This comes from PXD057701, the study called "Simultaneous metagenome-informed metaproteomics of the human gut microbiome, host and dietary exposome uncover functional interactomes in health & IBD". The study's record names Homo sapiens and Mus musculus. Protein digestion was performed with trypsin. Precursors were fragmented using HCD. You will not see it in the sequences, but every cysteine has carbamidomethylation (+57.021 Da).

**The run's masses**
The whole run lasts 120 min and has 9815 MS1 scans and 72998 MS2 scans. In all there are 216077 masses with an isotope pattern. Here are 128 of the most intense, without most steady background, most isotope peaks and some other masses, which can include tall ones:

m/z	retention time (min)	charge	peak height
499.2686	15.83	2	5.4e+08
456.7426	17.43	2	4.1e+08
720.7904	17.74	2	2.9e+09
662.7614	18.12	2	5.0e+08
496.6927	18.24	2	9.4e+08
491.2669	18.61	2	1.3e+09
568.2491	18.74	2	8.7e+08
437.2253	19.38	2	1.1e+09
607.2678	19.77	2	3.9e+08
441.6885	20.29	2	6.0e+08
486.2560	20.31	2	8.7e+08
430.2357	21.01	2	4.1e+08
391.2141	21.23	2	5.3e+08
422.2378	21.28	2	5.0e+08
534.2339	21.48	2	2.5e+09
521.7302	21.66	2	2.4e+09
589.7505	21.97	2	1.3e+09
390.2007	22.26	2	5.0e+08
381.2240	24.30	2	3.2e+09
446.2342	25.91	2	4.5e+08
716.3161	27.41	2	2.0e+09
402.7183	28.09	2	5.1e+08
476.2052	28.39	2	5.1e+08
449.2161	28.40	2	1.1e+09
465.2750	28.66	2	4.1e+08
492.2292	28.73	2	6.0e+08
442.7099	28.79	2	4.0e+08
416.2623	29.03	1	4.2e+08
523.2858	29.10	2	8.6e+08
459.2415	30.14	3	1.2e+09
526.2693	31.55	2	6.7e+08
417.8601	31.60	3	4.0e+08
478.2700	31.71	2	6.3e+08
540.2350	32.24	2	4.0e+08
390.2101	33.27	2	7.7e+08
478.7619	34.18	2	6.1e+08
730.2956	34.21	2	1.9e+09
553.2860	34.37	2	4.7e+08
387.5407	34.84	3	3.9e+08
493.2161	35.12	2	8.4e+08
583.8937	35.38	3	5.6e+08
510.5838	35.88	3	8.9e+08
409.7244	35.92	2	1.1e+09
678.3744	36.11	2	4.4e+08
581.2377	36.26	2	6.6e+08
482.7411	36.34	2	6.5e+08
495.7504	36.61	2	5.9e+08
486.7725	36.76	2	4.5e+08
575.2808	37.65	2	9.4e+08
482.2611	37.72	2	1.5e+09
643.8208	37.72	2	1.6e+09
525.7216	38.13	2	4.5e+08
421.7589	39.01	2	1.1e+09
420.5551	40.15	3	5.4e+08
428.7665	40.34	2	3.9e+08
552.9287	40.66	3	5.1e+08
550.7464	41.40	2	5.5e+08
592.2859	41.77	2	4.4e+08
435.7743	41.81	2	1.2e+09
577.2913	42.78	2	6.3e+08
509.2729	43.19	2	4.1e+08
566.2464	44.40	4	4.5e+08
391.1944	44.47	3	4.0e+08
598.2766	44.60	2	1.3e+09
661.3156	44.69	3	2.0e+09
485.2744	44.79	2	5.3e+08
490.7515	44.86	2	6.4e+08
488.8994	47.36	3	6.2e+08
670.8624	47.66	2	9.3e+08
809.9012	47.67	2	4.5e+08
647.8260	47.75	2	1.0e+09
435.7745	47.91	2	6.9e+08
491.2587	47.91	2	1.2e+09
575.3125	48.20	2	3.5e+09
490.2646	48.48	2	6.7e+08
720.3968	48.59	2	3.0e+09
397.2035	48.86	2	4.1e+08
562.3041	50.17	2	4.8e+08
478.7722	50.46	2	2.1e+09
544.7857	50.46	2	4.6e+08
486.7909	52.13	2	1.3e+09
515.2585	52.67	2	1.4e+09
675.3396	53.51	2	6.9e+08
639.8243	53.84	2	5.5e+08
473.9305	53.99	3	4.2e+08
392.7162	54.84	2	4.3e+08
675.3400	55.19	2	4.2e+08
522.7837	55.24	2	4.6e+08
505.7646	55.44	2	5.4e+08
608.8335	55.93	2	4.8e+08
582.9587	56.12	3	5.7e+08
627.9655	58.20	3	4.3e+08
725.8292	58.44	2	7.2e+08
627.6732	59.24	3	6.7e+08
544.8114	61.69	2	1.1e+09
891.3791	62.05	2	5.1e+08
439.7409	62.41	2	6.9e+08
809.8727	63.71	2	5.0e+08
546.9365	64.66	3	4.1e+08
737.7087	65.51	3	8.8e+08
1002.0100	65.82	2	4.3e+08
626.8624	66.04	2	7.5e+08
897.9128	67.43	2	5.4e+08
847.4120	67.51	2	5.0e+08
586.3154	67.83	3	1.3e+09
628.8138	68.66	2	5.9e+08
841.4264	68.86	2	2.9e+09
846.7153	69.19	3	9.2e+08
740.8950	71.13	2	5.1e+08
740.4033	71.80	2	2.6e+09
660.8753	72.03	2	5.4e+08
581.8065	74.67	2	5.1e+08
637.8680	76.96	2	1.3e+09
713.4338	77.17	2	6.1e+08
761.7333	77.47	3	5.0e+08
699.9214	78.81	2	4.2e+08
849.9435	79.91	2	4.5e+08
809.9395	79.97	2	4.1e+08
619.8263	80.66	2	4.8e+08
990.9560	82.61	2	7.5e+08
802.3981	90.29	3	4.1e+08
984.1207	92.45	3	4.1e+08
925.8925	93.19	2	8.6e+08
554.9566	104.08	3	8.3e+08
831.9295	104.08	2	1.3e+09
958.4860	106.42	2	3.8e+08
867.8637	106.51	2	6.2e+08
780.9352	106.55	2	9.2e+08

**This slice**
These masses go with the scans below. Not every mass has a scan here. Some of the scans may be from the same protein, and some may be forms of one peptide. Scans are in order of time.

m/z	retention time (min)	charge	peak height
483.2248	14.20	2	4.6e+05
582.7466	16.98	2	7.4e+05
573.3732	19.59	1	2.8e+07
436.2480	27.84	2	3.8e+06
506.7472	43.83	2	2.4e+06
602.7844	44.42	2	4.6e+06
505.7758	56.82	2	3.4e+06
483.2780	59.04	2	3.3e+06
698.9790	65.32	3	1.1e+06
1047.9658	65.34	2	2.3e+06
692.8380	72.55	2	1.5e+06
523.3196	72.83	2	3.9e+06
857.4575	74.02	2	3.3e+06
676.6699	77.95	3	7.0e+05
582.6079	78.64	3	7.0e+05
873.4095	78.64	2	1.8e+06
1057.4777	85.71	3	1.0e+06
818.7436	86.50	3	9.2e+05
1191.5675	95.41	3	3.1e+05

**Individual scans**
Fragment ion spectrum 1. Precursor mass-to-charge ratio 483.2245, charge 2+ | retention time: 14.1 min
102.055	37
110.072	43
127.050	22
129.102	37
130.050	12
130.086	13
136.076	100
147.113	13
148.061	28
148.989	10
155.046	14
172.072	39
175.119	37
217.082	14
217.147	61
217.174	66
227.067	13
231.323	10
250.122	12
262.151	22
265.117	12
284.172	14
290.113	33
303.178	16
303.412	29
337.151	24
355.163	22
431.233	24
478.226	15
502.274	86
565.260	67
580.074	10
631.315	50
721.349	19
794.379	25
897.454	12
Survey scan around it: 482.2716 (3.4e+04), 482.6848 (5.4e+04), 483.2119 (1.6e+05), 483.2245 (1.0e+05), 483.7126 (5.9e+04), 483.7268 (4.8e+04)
Fragment ions:
175.12 → y1
303.18 → y2
431.23 → y3
502.27 → y4
631.32 → y5
794.38 → y6
172.07 → b2
155.05 → b2-NH3
102.06 → immonium E
136.08 → immonium Y
Best candidate: GNYEAQQR 99%

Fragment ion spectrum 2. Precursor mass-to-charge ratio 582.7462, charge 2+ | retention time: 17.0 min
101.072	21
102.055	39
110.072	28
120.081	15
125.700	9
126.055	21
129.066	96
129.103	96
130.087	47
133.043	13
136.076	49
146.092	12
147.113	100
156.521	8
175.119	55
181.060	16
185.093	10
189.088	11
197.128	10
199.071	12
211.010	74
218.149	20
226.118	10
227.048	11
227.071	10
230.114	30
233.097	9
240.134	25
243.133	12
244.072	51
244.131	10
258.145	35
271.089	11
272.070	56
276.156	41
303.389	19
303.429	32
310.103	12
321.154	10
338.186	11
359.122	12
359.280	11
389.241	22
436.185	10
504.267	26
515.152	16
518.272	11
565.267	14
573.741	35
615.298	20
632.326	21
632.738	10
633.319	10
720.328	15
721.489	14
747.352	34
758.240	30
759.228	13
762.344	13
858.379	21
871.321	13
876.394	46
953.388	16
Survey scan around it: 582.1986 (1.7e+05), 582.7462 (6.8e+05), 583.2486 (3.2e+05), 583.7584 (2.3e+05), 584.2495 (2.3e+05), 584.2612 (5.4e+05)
Fragment ions:
147.11 → y1
276.16 → y2
389.24 → y3
504.27 → y4
632.33 → y5
747.35 → y6
876.39 → y7
129.10 → y1-H2O
130.09 → y1-NH3
258.15 → y2-H2O
615.30 → y5-NH3
858.38 → y7-H2O
271.09 → b2-H2O
272.07 → b2-NH3
515.15 → b4-H2O
758.24 → b6-H2O
759.23 → b6-NH3
871.32 → b7-H2O
101.07 → a1
573.74 → parent-H2O++
359.12 → internal DQD
102.06 → immonium E
133.04 → immonium C(cam)
Best candidate: QCEDQDLEK 99%

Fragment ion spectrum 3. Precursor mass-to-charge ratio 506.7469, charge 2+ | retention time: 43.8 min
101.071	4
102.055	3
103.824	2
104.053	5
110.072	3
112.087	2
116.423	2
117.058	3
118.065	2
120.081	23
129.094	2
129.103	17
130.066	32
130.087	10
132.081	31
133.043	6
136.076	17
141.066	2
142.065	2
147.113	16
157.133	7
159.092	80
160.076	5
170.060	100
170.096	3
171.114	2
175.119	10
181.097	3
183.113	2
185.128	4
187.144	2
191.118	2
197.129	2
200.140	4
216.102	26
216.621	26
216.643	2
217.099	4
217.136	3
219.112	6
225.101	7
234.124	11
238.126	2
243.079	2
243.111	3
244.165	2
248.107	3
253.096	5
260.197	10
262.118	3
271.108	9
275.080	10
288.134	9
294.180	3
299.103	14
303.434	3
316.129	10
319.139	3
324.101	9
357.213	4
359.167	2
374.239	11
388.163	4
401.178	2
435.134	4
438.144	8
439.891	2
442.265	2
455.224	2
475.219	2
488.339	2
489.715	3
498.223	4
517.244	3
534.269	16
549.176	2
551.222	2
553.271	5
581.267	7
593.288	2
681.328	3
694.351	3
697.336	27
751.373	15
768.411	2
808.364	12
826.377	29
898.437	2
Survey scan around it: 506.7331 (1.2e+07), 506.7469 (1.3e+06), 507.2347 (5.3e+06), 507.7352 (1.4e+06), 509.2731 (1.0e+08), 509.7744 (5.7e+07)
Fragment ions:
175.12 → y1
581.27 → y4
694.35 → y5
751.37 → y6
898.44 → y7
262.12 → b2
319.14 → b3
401.18 → y3-NH3
234.12 → a2
102.06 → immonium E
112.09 → immonium R-NH3
120.08 → immonium F
136.08 → immonium Y
Best candidate: NFGLYNER 70%; alternatively another sequence or form 30%

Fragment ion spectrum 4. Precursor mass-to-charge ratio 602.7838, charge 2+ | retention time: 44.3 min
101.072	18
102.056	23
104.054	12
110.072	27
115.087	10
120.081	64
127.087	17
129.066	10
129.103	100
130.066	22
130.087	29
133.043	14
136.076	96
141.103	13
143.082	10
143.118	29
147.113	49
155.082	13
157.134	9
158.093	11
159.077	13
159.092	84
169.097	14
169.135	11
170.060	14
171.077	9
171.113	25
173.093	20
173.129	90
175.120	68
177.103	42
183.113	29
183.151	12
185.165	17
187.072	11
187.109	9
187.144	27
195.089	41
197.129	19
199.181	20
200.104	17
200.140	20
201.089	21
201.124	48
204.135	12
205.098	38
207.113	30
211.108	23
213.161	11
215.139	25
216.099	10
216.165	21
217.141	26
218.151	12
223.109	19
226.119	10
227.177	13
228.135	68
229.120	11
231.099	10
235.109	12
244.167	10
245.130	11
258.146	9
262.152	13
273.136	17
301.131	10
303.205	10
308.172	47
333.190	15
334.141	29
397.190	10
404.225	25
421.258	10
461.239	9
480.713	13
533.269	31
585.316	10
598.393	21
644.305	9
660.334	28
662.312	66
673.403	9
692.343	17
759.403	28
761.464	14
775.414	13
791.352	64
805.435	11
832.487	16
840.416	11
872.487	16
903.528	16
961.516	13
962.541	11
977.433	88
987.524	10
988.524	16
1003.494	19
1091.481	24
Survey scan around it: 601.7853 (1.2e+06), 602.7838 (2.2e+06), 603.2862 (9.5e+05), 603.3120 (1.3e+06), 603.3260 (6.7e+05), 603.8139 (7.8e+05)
Fragment ions:
175.12 → y1
262.15 → y2
333.19 → y3
404.23 → y4
533.27 → y5
662.31 → y6
791.35 → y7
977.43 → y8
1091.48 → y9
228.14 → b2
158.09 → y1-NH3
644.31 → y6-H2O
480.71 → y8-NH3++
211.11 → b2-NH3
397.19 → b3-NH3
200.14 → a2
102.06 → immonium E
159.09 → immonium W
Best candidate: INWEEEAASR 99%

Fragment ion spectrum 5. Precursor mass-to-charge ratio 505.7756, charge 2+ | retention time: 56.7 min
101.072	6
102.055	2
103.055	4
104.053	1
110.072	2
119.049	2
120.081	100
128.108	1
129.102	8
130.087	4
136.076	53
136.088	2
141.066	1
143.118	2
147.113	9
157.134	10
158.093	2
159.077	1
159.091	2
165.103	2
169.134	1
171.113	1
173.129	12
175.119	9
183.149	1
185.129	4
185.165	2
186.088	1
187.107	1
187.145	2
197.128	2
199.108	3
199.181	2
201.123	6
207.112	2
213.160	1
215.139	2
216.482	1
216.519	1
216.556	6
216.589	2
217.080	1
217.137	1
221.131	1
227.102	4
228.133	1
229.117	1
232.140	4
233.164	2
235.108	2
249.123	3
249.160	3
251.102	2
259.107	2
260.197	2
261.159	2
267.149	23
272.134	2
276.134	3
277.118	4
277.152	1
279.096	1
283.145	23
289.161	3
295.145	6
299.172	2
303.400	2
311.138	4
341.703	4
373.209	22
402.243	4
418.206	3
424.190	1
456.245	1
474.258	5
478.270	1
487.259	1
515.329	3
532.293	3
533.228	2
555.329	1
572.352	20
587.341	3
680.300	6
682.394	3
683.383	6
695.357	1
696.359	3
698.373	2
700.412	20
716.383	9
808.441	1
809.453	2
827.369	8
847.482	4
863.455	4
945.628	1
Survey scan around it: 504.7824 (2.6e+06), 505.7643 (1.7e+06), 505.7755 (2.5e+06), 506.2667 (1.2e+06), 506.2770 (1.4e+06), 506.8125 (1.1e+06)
Fragment ions:
175.12 → y1
289.16 → y2
402.24 → y3
515.33 → y4
572.35 → y5
700.41 → y6
847.48 → y7
311.14 → b2
158.09 → y1-NH3
272.13 → y2-NH3
555.33 → y5-NH3
683.38 → y6-NH3
283.15 → a2
143.12 → internal GL-CO
171.11 → internal GL
186.09 → internal QG
228.13 → internal LN
276.13 → internal FQ
299.17 → internal QGL
101.07 → immonium Q
120.08 → immonium F
136.08 → immonium Y
Best candidate: YFQGLLNR 99%
Apparently also in the isolation window: FFEITPEK (2+), giving y1 147.11, b2 295.15, y3 373.21, y4 474.26, y5 587.34, y6 716.38, y7 863.46

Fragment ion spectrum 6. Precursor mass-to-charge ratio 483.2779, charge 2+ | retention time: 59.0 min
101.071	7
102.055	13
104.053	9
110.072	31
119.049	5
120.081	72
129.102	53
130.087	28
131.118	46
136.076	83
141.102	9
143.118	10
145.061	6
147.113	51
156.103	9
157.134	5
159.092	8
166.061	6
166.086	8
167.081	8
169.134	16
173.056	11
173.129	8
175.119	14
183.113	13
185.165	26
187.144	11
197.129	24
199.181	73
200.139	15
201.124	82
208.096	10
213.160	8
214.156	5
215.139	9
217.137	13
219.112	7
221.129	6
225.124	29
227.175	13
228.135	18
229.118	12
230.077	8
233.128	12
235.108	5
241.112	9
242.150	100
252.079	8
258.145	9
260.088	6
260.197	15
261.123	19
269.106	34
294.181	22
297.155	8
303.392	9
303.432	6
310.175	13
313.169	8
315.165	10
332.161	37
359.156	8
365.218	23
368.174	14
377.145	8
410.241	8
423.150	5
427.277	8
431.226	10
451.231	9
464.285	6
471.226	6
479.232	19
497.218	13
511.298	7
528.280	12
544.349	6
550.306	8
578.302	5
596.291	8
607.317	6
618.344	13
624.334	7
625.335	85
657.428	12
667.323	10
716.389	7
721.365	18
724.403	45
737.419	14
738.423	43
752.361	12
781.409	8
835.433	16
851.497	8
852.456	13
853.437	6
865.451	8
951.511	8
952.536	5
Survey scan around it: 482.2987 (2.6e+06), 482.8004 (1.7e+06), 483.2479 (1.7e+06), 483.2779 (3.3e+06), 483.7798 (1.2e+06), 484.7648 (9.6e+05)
Fragment ions:
147.11 → y1
294.18 → y2
365.22 → y3
528.28 → y4
625.34 → y5
313.17 → y5++
724.40 → y6
852.46 → y7
242.15 → b2
129.10 → y1-H2O
130.09 → y1-NH3
835.43 → y7-NH3
225.12 → b2-NH3
214.16 → a2
332.16 → internal PYA
431.23 → internal VPYA
479.23 → internal PYAF
101.07 → immonium Q
120.08 → immonium F
136.08 → immonium Y
Best candidate: IQVPYAFK 99%

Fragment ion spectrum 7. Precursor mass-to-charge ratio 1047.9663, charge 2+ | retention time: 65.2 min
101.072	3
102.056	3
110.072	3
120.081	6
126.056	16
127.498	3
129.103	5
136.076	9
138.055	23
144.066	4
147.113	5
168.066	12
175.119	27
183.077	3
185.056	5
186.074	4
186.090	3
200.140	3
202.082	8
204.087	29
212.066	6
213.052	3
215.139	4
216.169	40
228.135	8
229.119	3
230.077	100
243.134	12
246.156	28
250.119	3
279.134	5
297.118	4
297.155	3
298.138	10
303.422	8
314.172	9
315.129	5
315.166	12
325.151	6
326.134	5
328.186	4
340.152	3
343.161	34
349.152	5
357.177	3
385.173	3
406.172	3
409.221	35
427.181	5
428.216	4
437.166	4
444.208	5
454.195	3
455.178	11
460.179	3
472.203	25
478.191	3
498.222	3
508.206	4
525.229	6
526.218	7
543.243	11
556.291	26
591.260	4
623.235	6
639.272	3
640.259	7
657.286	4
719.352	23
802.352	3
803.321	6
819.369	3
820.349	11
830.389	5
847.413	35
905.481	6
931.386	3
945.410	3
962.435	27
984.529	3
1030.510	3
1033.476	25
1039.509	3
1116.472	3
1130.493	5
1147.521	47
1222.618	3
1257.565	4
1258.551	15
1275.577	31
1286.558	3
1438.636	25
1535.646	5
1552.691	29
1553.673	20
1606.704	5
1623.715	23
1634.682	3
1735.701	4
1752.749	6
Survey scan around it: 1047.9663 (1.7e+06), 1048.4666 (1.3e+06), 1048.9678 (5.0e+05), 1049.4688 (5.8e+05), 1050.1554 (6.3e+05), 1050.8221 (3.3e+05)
Fragment ions:
175.12 → y1
246.16 → y2
409.22 → y3
556.29 → y4
719.35 → y5
847.41 → y6
962.44 → y7
1033.48 → y8
1147.52 → y9
1275.58 → y10
1438.64 → y11
1552.69 → y12
1623.72 → y13
1752.75 → y14
230.08 → b2
343.16 → b3
472.20 → b4
543.24 → b5
657.29 → b6
820.35 → b7
830.39 → y6-NH3
945.41 → y7-NH3
1130.49 → y9-NH3
1257.57 → y10-H2O
1258.55 → y10-NH3
1535.65 → y12-NH3
1606.70 → y13-NH3
212.07 → b2-H2O
213.05 → b2-NH3
325.15 → b3-H2O
326.13 → b3-NH3
454.20 → b4-H2O
455.18 → b4-NH3
525.23 → b5-H2O
526.22 → b5-NH3
639.27 → b6-H2O
640.26 → b6-NH3
803.32 → b7-NH3
931.39 → b8-NH3
1116.47 → b10-NH3
202.08 → a2
315.17 → a3
444.21 → a4
200.14 → internal NL-CO
215.14 → internal LE-CO
228.14 → internal NL
243.13 → internal LE
297.12 → internal EAN-H2O
314.17 → internal LEA
315.13 → internal EAN
349.15 → internal ANY
357.18 → internal NLE
406.17 → internal NYQ
428.22 → internal NLEA
478.19 → internal EANY
101.07 → immonium Q
102.06 → immonium E
120.08 → immonium F
136.08 → immonium Y
Best candidate: DNLEANYQNADQYFYAR 99%

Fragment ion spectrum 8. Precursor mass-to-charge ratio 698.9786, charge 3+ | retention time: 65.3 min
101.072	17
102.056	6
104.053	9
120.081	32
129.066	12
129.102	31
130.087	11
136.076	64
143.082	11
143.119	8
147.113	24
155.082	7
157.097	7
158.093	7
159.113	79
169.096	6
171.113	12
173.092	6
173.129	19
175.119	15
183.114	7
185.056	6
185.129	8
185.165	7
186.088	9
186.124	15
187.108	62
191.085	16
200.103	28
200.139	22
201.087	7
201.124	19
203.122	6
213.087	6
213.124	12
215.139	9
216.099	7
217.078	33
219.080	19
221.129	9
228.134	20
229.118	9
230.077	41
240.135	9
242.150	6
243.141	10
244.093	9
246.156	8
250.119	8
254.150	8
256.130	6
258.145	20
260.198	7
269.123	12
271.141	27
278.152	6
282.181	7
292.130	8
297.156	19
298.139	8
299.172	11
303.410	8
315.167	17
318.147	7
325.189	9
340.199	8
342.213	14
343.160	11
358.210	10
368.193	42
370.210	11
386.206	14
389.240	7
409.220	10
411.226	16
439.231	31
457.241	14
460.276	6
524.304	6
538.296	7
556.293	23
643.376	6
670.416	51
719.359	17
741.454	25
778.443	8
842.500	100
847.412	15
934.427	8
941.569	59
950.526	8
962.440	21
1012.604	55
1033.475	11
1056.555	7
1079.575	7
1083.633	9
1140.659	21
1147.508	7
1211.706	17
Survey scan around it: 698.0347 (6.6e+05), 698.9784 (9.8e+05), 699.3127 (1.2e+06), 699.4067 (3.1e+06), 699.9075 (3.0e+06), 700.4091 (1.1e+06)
The same neutral mass as scan 7, in a different charge state and at about the same time. Recurring here: that scan's y2, y3, y4, y5, y6, y7, y8 and y9.
Fragment ions:
175.12 → y1
246.16 → y2
409.22 → y3
556.29 → y4
719.36 → y5
847.41 → y6
962.44 → y7
1033.48 → y8
1147.51 → y9
230.08 → b2
343.16 → b3
158.09 → y1-NH3
315.17 → a3
101.07 → immonium Q
102.06 → immonium E
120.08 → immonium F
136.08 → immonium Y
Best candidate: DNLEANYQNADQYFYAR 99%

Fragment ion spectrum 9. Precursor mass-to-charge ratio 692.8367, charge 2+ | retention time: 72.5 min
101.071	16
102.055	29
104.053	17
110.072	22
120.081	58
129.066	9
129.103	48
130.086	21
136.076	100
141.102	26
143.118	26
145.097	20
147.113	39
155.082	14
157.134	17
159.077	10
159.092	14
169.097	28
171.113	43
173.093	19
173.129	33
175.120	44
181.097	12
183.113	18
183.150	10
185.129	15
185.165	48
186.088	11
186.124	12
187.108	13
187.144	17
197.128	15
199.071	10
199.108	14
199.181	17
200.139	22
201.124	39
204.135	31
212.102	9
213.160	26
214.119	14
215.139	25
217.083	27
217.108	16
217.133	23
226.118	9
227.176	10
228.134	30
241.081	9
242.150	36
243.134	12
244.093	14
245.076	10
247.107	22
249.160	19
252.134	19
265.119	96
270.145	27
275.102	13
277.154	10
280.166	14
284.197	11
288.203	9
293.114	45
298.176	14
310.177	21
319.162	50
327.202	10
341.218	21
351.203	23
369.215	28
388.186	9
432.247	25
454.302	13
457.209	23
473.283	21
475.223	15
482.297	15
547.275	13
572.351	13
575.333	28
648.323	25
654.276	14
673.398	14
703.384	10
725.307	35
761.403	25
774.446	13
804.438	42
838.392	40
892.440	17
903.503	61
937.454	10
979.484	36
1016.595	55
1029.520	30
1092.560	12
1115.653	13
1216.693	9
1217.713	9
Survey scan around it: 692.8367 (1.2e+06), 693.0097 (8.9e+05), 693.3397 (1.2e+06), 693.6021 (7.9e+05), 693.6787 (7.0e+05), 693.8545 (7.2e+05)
Fragment ions:
147.11 → y1
204.14 → y2
319.16 → y3
432.25 → y4
547.28 → y5
648.32 → y6
761.40 → y7
892.44 → y8
979.48 → y9
1092.56 → y10
293.11 → b2
838.39 → b7
129.10 → y1-H2O
130.09 → y1-NH3
186.12 → y2-H2O
187.11 → y2-NH3
275.10 → b2-H2O
388.19 → b3-H2O
475.22 → b4-H2O
102.06 → a1
265.12 → a2
104.05 → immonium M
136.08 → immonium Y
Best candidate: EYLSMLTDIN[Deamidated]GK 99%

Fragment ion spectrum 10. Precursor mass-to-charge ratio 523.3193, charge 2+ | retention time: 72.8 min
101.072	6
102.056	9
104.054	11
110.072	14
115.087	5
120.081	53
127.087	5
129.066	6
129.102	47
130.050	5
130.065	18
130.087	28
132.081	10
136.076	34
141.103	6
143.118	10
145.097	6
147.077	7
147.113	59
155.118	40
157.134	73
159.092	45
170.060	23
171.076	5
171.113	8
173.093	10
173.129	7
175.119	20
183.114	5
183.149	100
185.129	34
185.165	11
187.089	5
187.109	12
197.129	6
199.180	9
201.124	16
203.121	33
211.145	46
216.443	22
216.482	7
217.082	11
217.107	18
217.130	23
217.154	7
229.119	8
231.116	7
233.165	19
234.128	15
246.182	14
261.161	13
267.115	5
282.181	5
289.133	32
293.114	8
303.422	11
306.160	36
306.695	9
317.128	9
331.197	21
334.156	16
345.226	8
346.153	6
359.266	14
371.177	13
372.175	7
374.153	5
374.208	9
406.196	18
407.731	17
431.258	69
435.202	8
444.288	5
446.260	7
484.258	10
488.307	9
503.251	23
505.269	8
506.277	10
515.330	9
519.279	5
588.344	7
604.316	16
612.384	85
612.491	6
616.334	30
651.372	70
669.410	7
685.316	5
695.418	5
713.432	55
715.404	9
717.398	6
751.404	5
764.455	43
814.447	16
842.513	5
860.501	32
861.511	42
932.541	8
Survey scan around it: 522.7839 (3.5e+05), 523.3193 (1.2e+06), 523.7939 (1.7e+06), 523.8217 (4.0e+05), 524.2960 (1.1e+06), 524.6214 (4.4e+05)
Fragment ions:
147.11 → y1
246.18 → y2
359.27 → y3
488.31 → y4
651.37 → y5
764.46 → y6
861.51 → y7
431.26 → y7++
932.54 → y8
185.13 → b2
282.18 → b3
129.10 → y1-H2O
130.09 → y1-NH3
157.13 → a2
374.21 → internal PLY
406.20 → internal LYE
503.25 → internal PLYE
505.27 → internal YELV
519.28 → internal LYEL
616.33 → internal PLYEL
715.40 → internal PLYELV
102.06 → immonium E
136.08 → immonium Y
Best candidate: LAPLYELVK 99%
Apparently also in the isolation window: WFTPGIGIR (2+), giving y1 175.12, b2 334.16, y3 345.23, b3 435.20, y5 515.33, y6 612.38, y7 713.43, y8 860.50

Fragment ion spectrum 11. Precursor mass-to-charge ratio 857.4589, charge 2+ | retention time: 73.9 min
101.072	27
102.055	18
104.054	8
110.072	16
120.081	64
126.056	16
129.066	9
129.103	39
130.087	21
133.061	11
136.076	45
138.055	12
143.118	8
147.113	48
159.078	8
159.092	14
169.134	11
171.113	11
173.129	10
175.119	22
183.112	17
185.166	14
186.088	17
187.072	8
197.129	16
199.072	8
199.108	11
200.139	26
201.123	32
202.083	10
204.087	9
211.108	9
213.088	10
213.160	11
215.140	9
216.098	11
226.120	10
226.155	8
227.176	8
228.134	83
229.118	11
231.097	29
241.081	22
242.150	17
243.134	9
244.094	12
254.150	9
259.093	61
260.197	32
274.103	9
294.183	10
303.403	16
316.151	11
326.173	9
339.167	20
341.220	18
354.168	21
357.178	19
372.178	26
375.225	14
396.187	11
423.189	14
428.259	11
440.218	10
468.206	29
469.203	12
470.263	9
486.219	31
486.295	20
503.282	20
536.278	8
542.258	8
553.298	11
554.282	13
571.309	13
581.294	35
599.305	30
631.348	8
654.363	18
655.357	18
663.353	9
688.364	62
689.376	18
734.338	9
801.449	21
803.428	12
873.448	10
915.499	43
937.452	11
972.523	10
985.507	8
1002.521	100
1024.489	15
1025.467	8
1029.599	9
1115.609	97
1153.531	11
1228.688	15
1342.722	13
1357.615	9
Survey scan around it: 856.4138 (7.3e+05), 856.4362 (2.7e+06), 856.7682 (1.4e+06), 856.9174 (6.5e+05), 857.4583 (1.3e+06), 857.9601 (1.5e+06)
Fragment ions:
147.11 → y1
260.20 → y2
375.23 → y3
503.28 → y4
631.35 → y5
688.36 → y6
801.45 → y7
915.50 → y8
1002.52 → y9
1115.61 → y10
1228.69 → y11
1342.72 → y12
259.09 → b2
372.18 → b3
486.22 → b4
599.31 → b5
129.10 → y1-H2O
130.09 → y1-NH3
985.51 → y9-NH3
663.35 → y12-NH3++
241.08 → b2-H2O
354.17 → b3-H2O
468.21 → b4-H2O
581.29 → b5-H2O
102.06 → a1
231.10 → a2
571.31 → a5
143.12 → internal IG-CO
171.11 → internal IG
173.13 → internal LS-CO
183.11 → internal LS-H2O
186.09 → internal GQ
200.14 → internal LN-CO
201.12 → internal LS
202.08 → internal SN
215.14 → internal EL-CO
216.10 → internal QD-CO
227.18 → internal IL
228.13 → internal LN
229.12 → internal DI
243.13 → internal EL
244.09 → internal QD
339.17 → internal ELN-H2O
341.22 → internal LNI
357.18 → internal ELN
470.26 → internal ELNI
101.07 → immonium Q
Best candidate: EELNILSNIGQQDIK 99%

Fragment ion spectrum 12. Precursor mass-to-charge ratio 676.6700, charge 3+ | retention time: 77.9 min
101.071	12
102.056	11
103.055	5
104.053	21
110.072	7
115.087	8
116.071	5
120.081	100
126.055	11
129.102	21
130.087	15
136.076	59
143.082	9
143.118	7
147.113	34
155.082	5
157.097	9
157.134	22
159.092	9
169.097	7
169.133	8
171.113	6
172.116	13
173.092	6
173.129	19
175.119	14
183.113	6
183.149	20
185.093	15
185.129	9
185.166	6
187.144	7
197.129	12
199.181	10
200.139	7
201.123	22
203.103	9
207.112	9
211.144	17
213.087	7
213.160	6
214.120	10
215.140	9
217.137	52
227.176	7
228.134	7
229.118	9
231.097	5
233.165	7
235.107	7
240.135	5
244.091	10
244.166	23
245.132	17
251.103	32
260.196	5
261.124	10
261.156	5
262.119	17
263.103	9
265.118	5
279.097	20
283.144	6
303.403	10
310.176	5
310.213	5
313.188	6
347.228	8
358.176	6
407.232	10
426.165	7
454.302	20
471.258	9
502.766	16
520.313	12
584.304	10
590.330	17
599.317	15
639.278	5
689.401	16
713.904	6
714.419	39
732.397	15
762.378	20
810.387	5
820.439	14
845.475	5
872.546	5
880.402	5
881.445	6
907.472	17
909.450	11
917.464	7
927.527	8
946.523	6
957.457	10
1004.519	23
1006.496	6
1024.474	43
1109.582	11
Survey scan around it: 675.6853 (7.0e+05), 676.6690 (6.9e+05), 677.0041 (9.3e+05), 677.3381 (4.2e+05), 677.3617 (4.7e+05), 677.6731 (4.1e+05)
Fragment ions:
147.11 → y1
347.23 → y3
590.33 → y5
689.40 → y6
820.44 → y7
907.47 → y8
1004.52 → y9
502.77 → y9++
185.13 → b2
599.32 → b5
762.38 → b6
909.45 → b7
1024.47 → b8
129.10 → y1-H2O
130.09 → y1-NH3
157.13 → a2
426.17 → internal YFD
102.06 → immonium E
104.05 → immonium M
120.08 → immonium F
136.08 → immonium Y
159.09 → immonium W
Best candidate: ALREEYFDPSMVGWTVK 99%

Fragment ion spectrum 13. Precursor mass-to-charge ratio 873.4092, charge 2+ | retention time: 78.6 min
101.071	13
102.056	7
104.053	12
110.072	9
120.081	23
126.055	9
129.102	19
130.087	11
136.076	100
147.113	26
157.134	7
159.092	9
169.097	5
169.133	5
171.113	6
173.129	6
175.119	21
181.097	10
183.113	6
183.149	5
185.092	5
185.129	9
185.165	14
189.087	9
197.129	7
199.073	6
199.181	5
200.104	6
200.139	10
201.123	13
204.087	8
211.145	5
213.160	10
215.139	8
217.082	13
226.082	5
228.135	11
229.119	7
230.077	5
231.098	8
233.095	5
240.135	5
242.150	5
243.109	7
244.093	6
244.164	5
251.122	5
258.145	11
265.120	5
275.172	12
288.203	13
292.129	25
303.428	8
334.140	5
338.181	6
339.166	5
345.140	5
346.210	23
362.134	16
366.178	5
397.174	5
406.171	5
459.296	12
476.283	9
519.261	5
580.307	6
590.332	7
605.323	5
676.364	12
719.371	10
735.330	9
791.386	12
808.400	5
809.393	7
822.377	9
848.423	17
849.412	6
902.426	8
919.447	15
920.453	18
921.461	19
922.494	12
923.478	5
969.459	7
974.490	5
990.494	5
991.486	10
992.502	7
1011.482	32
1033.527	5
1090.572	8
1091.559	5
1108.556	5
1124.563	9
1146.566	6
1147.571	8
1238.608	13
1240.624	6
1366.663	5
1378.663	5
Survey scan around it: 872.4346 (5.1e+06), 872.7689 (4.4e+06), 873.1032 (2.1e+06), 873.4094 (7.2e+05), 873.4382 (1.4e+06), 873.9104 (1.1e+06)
Fragment ions:
147.11 → y1
275.17 → y2
346.21 → y3
459.30 → y4
590.33 → y5
719.37 → y6
848.42 → y7
1011.48 → y8
1124.56 → y9
1238.61 → y10
1366.66 → y11
217.08 → b2
735.33 → b6
129.10 → y1-H2O
130.09 → y1-NH3
258.15 → y2-NH3
199.07 → b2-H2O
362.13 → b3-H2O
189.09 → a2
406.17 → internal YQN
101.07 → immonium Q
102.06 → immonium E
104.05 → immonium M
136.08 → immonium Y
Best candidate: DTYQNLYEEMLAQK 99%

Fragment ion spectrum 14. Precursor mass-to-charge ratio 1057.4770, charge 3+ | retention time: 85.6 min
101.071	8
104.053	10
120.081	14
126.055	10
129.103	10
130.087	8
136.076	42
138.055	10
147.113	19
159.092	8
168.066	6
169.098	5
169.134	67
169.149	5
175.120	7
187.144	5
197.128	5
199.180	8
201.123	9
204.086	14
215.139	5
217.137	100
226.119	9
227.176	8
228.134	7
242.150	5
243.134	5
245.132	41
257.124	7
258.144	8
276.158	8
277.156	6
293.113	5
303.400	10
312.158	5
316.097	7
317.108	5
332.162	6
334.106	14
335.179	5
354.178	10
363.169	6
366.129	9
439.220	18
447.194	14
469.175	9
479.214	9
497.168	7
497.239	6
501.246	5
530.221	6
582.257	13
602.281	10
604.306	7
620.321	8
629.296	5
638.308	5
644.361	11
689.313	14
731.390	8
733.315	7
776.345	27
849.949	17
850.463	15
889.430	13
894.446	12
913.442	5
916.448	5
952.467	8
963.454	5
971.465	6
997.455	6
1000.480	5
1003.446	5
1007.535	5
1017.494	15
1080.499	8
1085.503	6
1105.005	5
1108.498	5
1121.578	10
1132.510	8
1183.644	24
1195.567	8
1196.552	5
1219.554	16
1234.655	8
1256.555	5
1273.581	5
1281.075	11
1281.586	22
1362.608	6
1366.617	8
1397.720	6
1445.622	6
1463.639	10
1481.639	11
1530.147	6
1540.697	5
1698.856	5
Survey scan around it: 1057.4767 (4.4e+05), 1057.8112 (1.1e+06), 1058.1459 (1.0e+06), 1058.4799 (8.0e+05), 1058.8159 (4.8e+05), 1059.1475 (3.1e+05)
Fragment ions:
147.11 → y1
276.16 → y2
439.22 → y3
602.28 → y4
689.31 → y5
776.35 → y6
889.43 → y7
1017.49 → y8
1132.51 → y9
1219.55 → y10
1366.62 → y11
1481.64 → y12
1281.08 → y21++
1362.61 → y22++
1463.64 → y24++
245.13 → b2
332.16 → b3
447.19 → b4
129.10 → y1-H2O
130.09 → y1-NH3
258.14 → y2-H2O
217.14 → a2
201.12 → internal LS
226.12 → internal PQ
228.13 → internal NL
242.15 → internal LQ
257.12 → internal QQ
293.11 → internal YE
316.10 → internal MSD-H2O
334.11 → internal MSD
354.18 → internal PQQ
366.13 → internal SDY
497.17 → internal MSDY
501.25 → internal PQQF
638.31 → internal PQQFH
101.07 → immonium Q
104.05 → immonium M
120.08 → immonium F
136.08 → immonium Y
1281.59 → y21++ iso1
Best candidate: IMSDYPQQFHSNLQDFSDQLSSYYEK 99%

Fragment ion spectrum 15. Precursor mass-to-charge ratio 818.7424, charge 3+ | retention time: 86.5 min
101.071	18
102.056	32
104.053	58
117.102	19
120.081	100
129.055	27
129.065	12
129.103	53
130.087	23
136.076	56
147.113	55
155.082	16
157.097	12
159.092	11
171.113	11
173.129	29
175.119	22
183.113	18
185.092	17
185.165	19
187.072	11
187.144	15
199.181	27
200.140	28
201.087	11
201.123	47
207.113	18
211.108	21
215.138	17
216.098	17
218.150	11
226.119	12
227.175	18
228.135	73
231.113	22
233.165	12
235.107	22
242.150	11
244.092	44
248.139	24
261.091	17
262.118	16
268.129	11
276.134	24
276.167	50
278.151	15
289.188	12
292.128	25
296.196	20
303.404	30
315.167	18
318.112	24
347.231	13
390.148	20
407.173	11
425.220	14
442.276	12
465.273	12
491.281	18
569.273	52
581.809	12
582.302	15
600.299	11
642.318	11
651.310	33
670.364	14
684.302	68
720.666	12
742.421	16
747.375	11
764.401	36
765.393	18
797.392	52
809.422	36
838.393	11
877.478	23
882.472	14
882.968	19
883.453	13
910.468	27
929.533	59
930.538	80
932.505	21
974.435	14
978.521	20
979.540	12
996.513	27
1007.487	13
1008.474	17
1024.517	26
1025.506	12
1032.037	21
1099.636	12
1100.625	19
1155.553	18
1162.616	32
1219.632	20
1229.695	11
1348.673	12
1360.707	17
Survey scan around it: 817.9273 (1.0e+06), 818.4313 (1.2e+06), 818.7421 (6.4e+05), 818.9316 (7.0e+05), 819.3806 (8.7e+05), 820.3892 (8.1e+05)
Fragment ions:
147.11 → y1
347.23 → y3
491.28 → y5
651.31 → y6
764.40 → y7
877.48 → y8
978.52 → y9
1162.62 → y11
581.81 → y11++
1219.63 → y12
1348.67 → y13
201.12 → b2
129.10 → y1-H2O
130.09 → y1-NH3
747.38 → y7-NH3
183.11 → b2-H2O
296.20 → b3-H2O
642.32 → b6-H2O
974.44 → b10-H2O
173.13 → a2
102.06 → immonium E
104.05 → immonium M
Best candidate: VTLSCVGGMSLEGPSTLLCGSSLK isolated at M+1 90%

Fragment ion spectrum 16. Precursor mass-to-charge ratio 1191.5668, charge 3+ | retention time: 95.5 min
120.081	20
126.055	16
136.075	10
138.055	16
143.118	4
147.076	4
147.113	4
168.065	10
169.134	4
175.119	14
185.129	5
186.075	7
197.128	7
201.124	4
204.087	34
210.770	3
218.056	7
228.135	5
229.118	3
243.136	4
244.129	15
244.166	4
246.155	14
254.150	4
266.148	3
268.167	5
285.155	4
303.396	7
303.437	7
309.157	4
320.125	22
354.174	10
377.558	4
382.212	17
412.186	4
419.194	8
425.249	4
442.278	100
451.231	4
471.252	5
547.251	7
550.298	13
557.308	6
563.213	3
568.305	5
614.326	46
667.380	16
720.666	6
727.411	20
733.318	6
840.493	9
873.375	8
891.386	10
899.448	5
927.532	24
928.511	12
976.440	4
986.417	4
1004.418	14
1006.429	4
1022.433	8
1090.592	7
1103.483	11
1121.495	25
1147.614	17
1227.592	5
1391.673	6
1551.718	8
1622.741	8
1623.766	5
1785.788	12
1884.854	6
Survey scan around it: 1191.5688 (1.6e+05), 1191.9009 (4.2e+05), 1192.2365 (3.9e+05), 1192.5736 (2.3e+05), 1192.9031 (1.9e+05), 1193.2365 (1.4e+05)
Fragment ions:
175.12 → y1
246.16 → y2
442.28 → y4
557.31 → y5
614.33 → y6
727.41 → y7
840.49 → y8
927.53 → y9
1090.59 → y10
1147.61 → y11
1391.67 → y13
1551.72 → y14
1622.74 → y15
320.13 → b3
419.19 → b4
547.25 → b5
733.32 → b7
891.39 → b9
1022.43 → b10
1121.50 → b11
425.25 → y4-NH3
873.38 → b9-H2O
1004.42 → b10-H2O
1103.48 → b11-H2O
169.13 → internal VP-CO
197.13 → internal VP
201.12 → internal SL
228.14 → internal VQ
254.15 → internal PVG
268.17 → internal PVA
285.16 → internal VQG
382.21 → internal PVGQ
120.08 → immonium F
136.08 → immonium Y
Best candidate: DGFVQGEGTMVPVGQSVVYACDEGYSLIGDPVAR 99%

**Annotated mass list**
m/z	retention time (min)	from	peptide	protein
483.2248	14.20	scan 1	GNYEAQQR	Saa4
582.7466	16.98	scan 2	QCEDQDLEK	C7
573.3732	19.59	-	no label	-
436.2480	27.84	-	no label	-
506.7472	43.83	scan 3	NFGLYNER (uncertain)	Got1, if the peptide is right
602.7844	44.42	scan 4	INWEEEAASR	Apob
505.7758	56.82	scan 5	YFQGLLNR	Saa4
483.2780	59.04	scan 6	IQVPYAFK	Apob
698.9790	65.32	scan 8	DNLEANYQNADQYFYAR	Saa4
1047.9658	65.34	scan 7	DNLEANYQNADQYFYAR	Saa4
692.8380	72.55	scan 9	EYLSMLTDIN[Deamidated]GK	Apob
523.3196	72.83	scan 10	LAPLYELVK	C7
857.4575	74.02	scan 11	EELNILSNIGQQDIK	Apob
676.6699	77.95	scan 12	ALREEYFDPSMVGWTVK	Apob
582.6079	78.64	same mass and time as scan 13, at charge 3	DTYQNLYEEMLAQK	Apob
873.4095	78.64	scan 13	DTYQNLYEEMLAQK	Apob
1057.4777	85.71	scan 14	IMSDYPQQFHSNLQDFSDQLSSYYEK	Apob
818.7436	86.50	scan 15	VTLSCVGGMSLEGPSTLLCGSSLK isolated at M+1	C7
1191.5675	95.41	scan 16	DGFVQGEGTMVPVGQSVVYACDEGYSLIGDPVAR	C7

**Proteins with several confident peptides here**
- Scans 1, 5, 7 and 8: 3 peptides of Serum amyloid A-4 protein (Saa4, P31532, Mus musculus). These scans cover residues 41-65 and 82-89 of its 130 residues.
- Scans 2, 10, 15 and 16: 4 peptides of Complement component C7 (C7, D3YXF5, Mus musculus). These scans cover residues 421-429, 544-552, 579-612 and 655-678 of its 845 residues.
- Scans 4, 6, 9, 11, 12, 13 and 14: 7 peptides of Apolipoprotein B-100 (Apob, E9Q414, Mus musculus). These scans cover residues 4021-4030, 4090-4103, 4221-4235, 4279-4286, 4323-4339, 4390-4401 and 4427-4452 of its 4505 residues.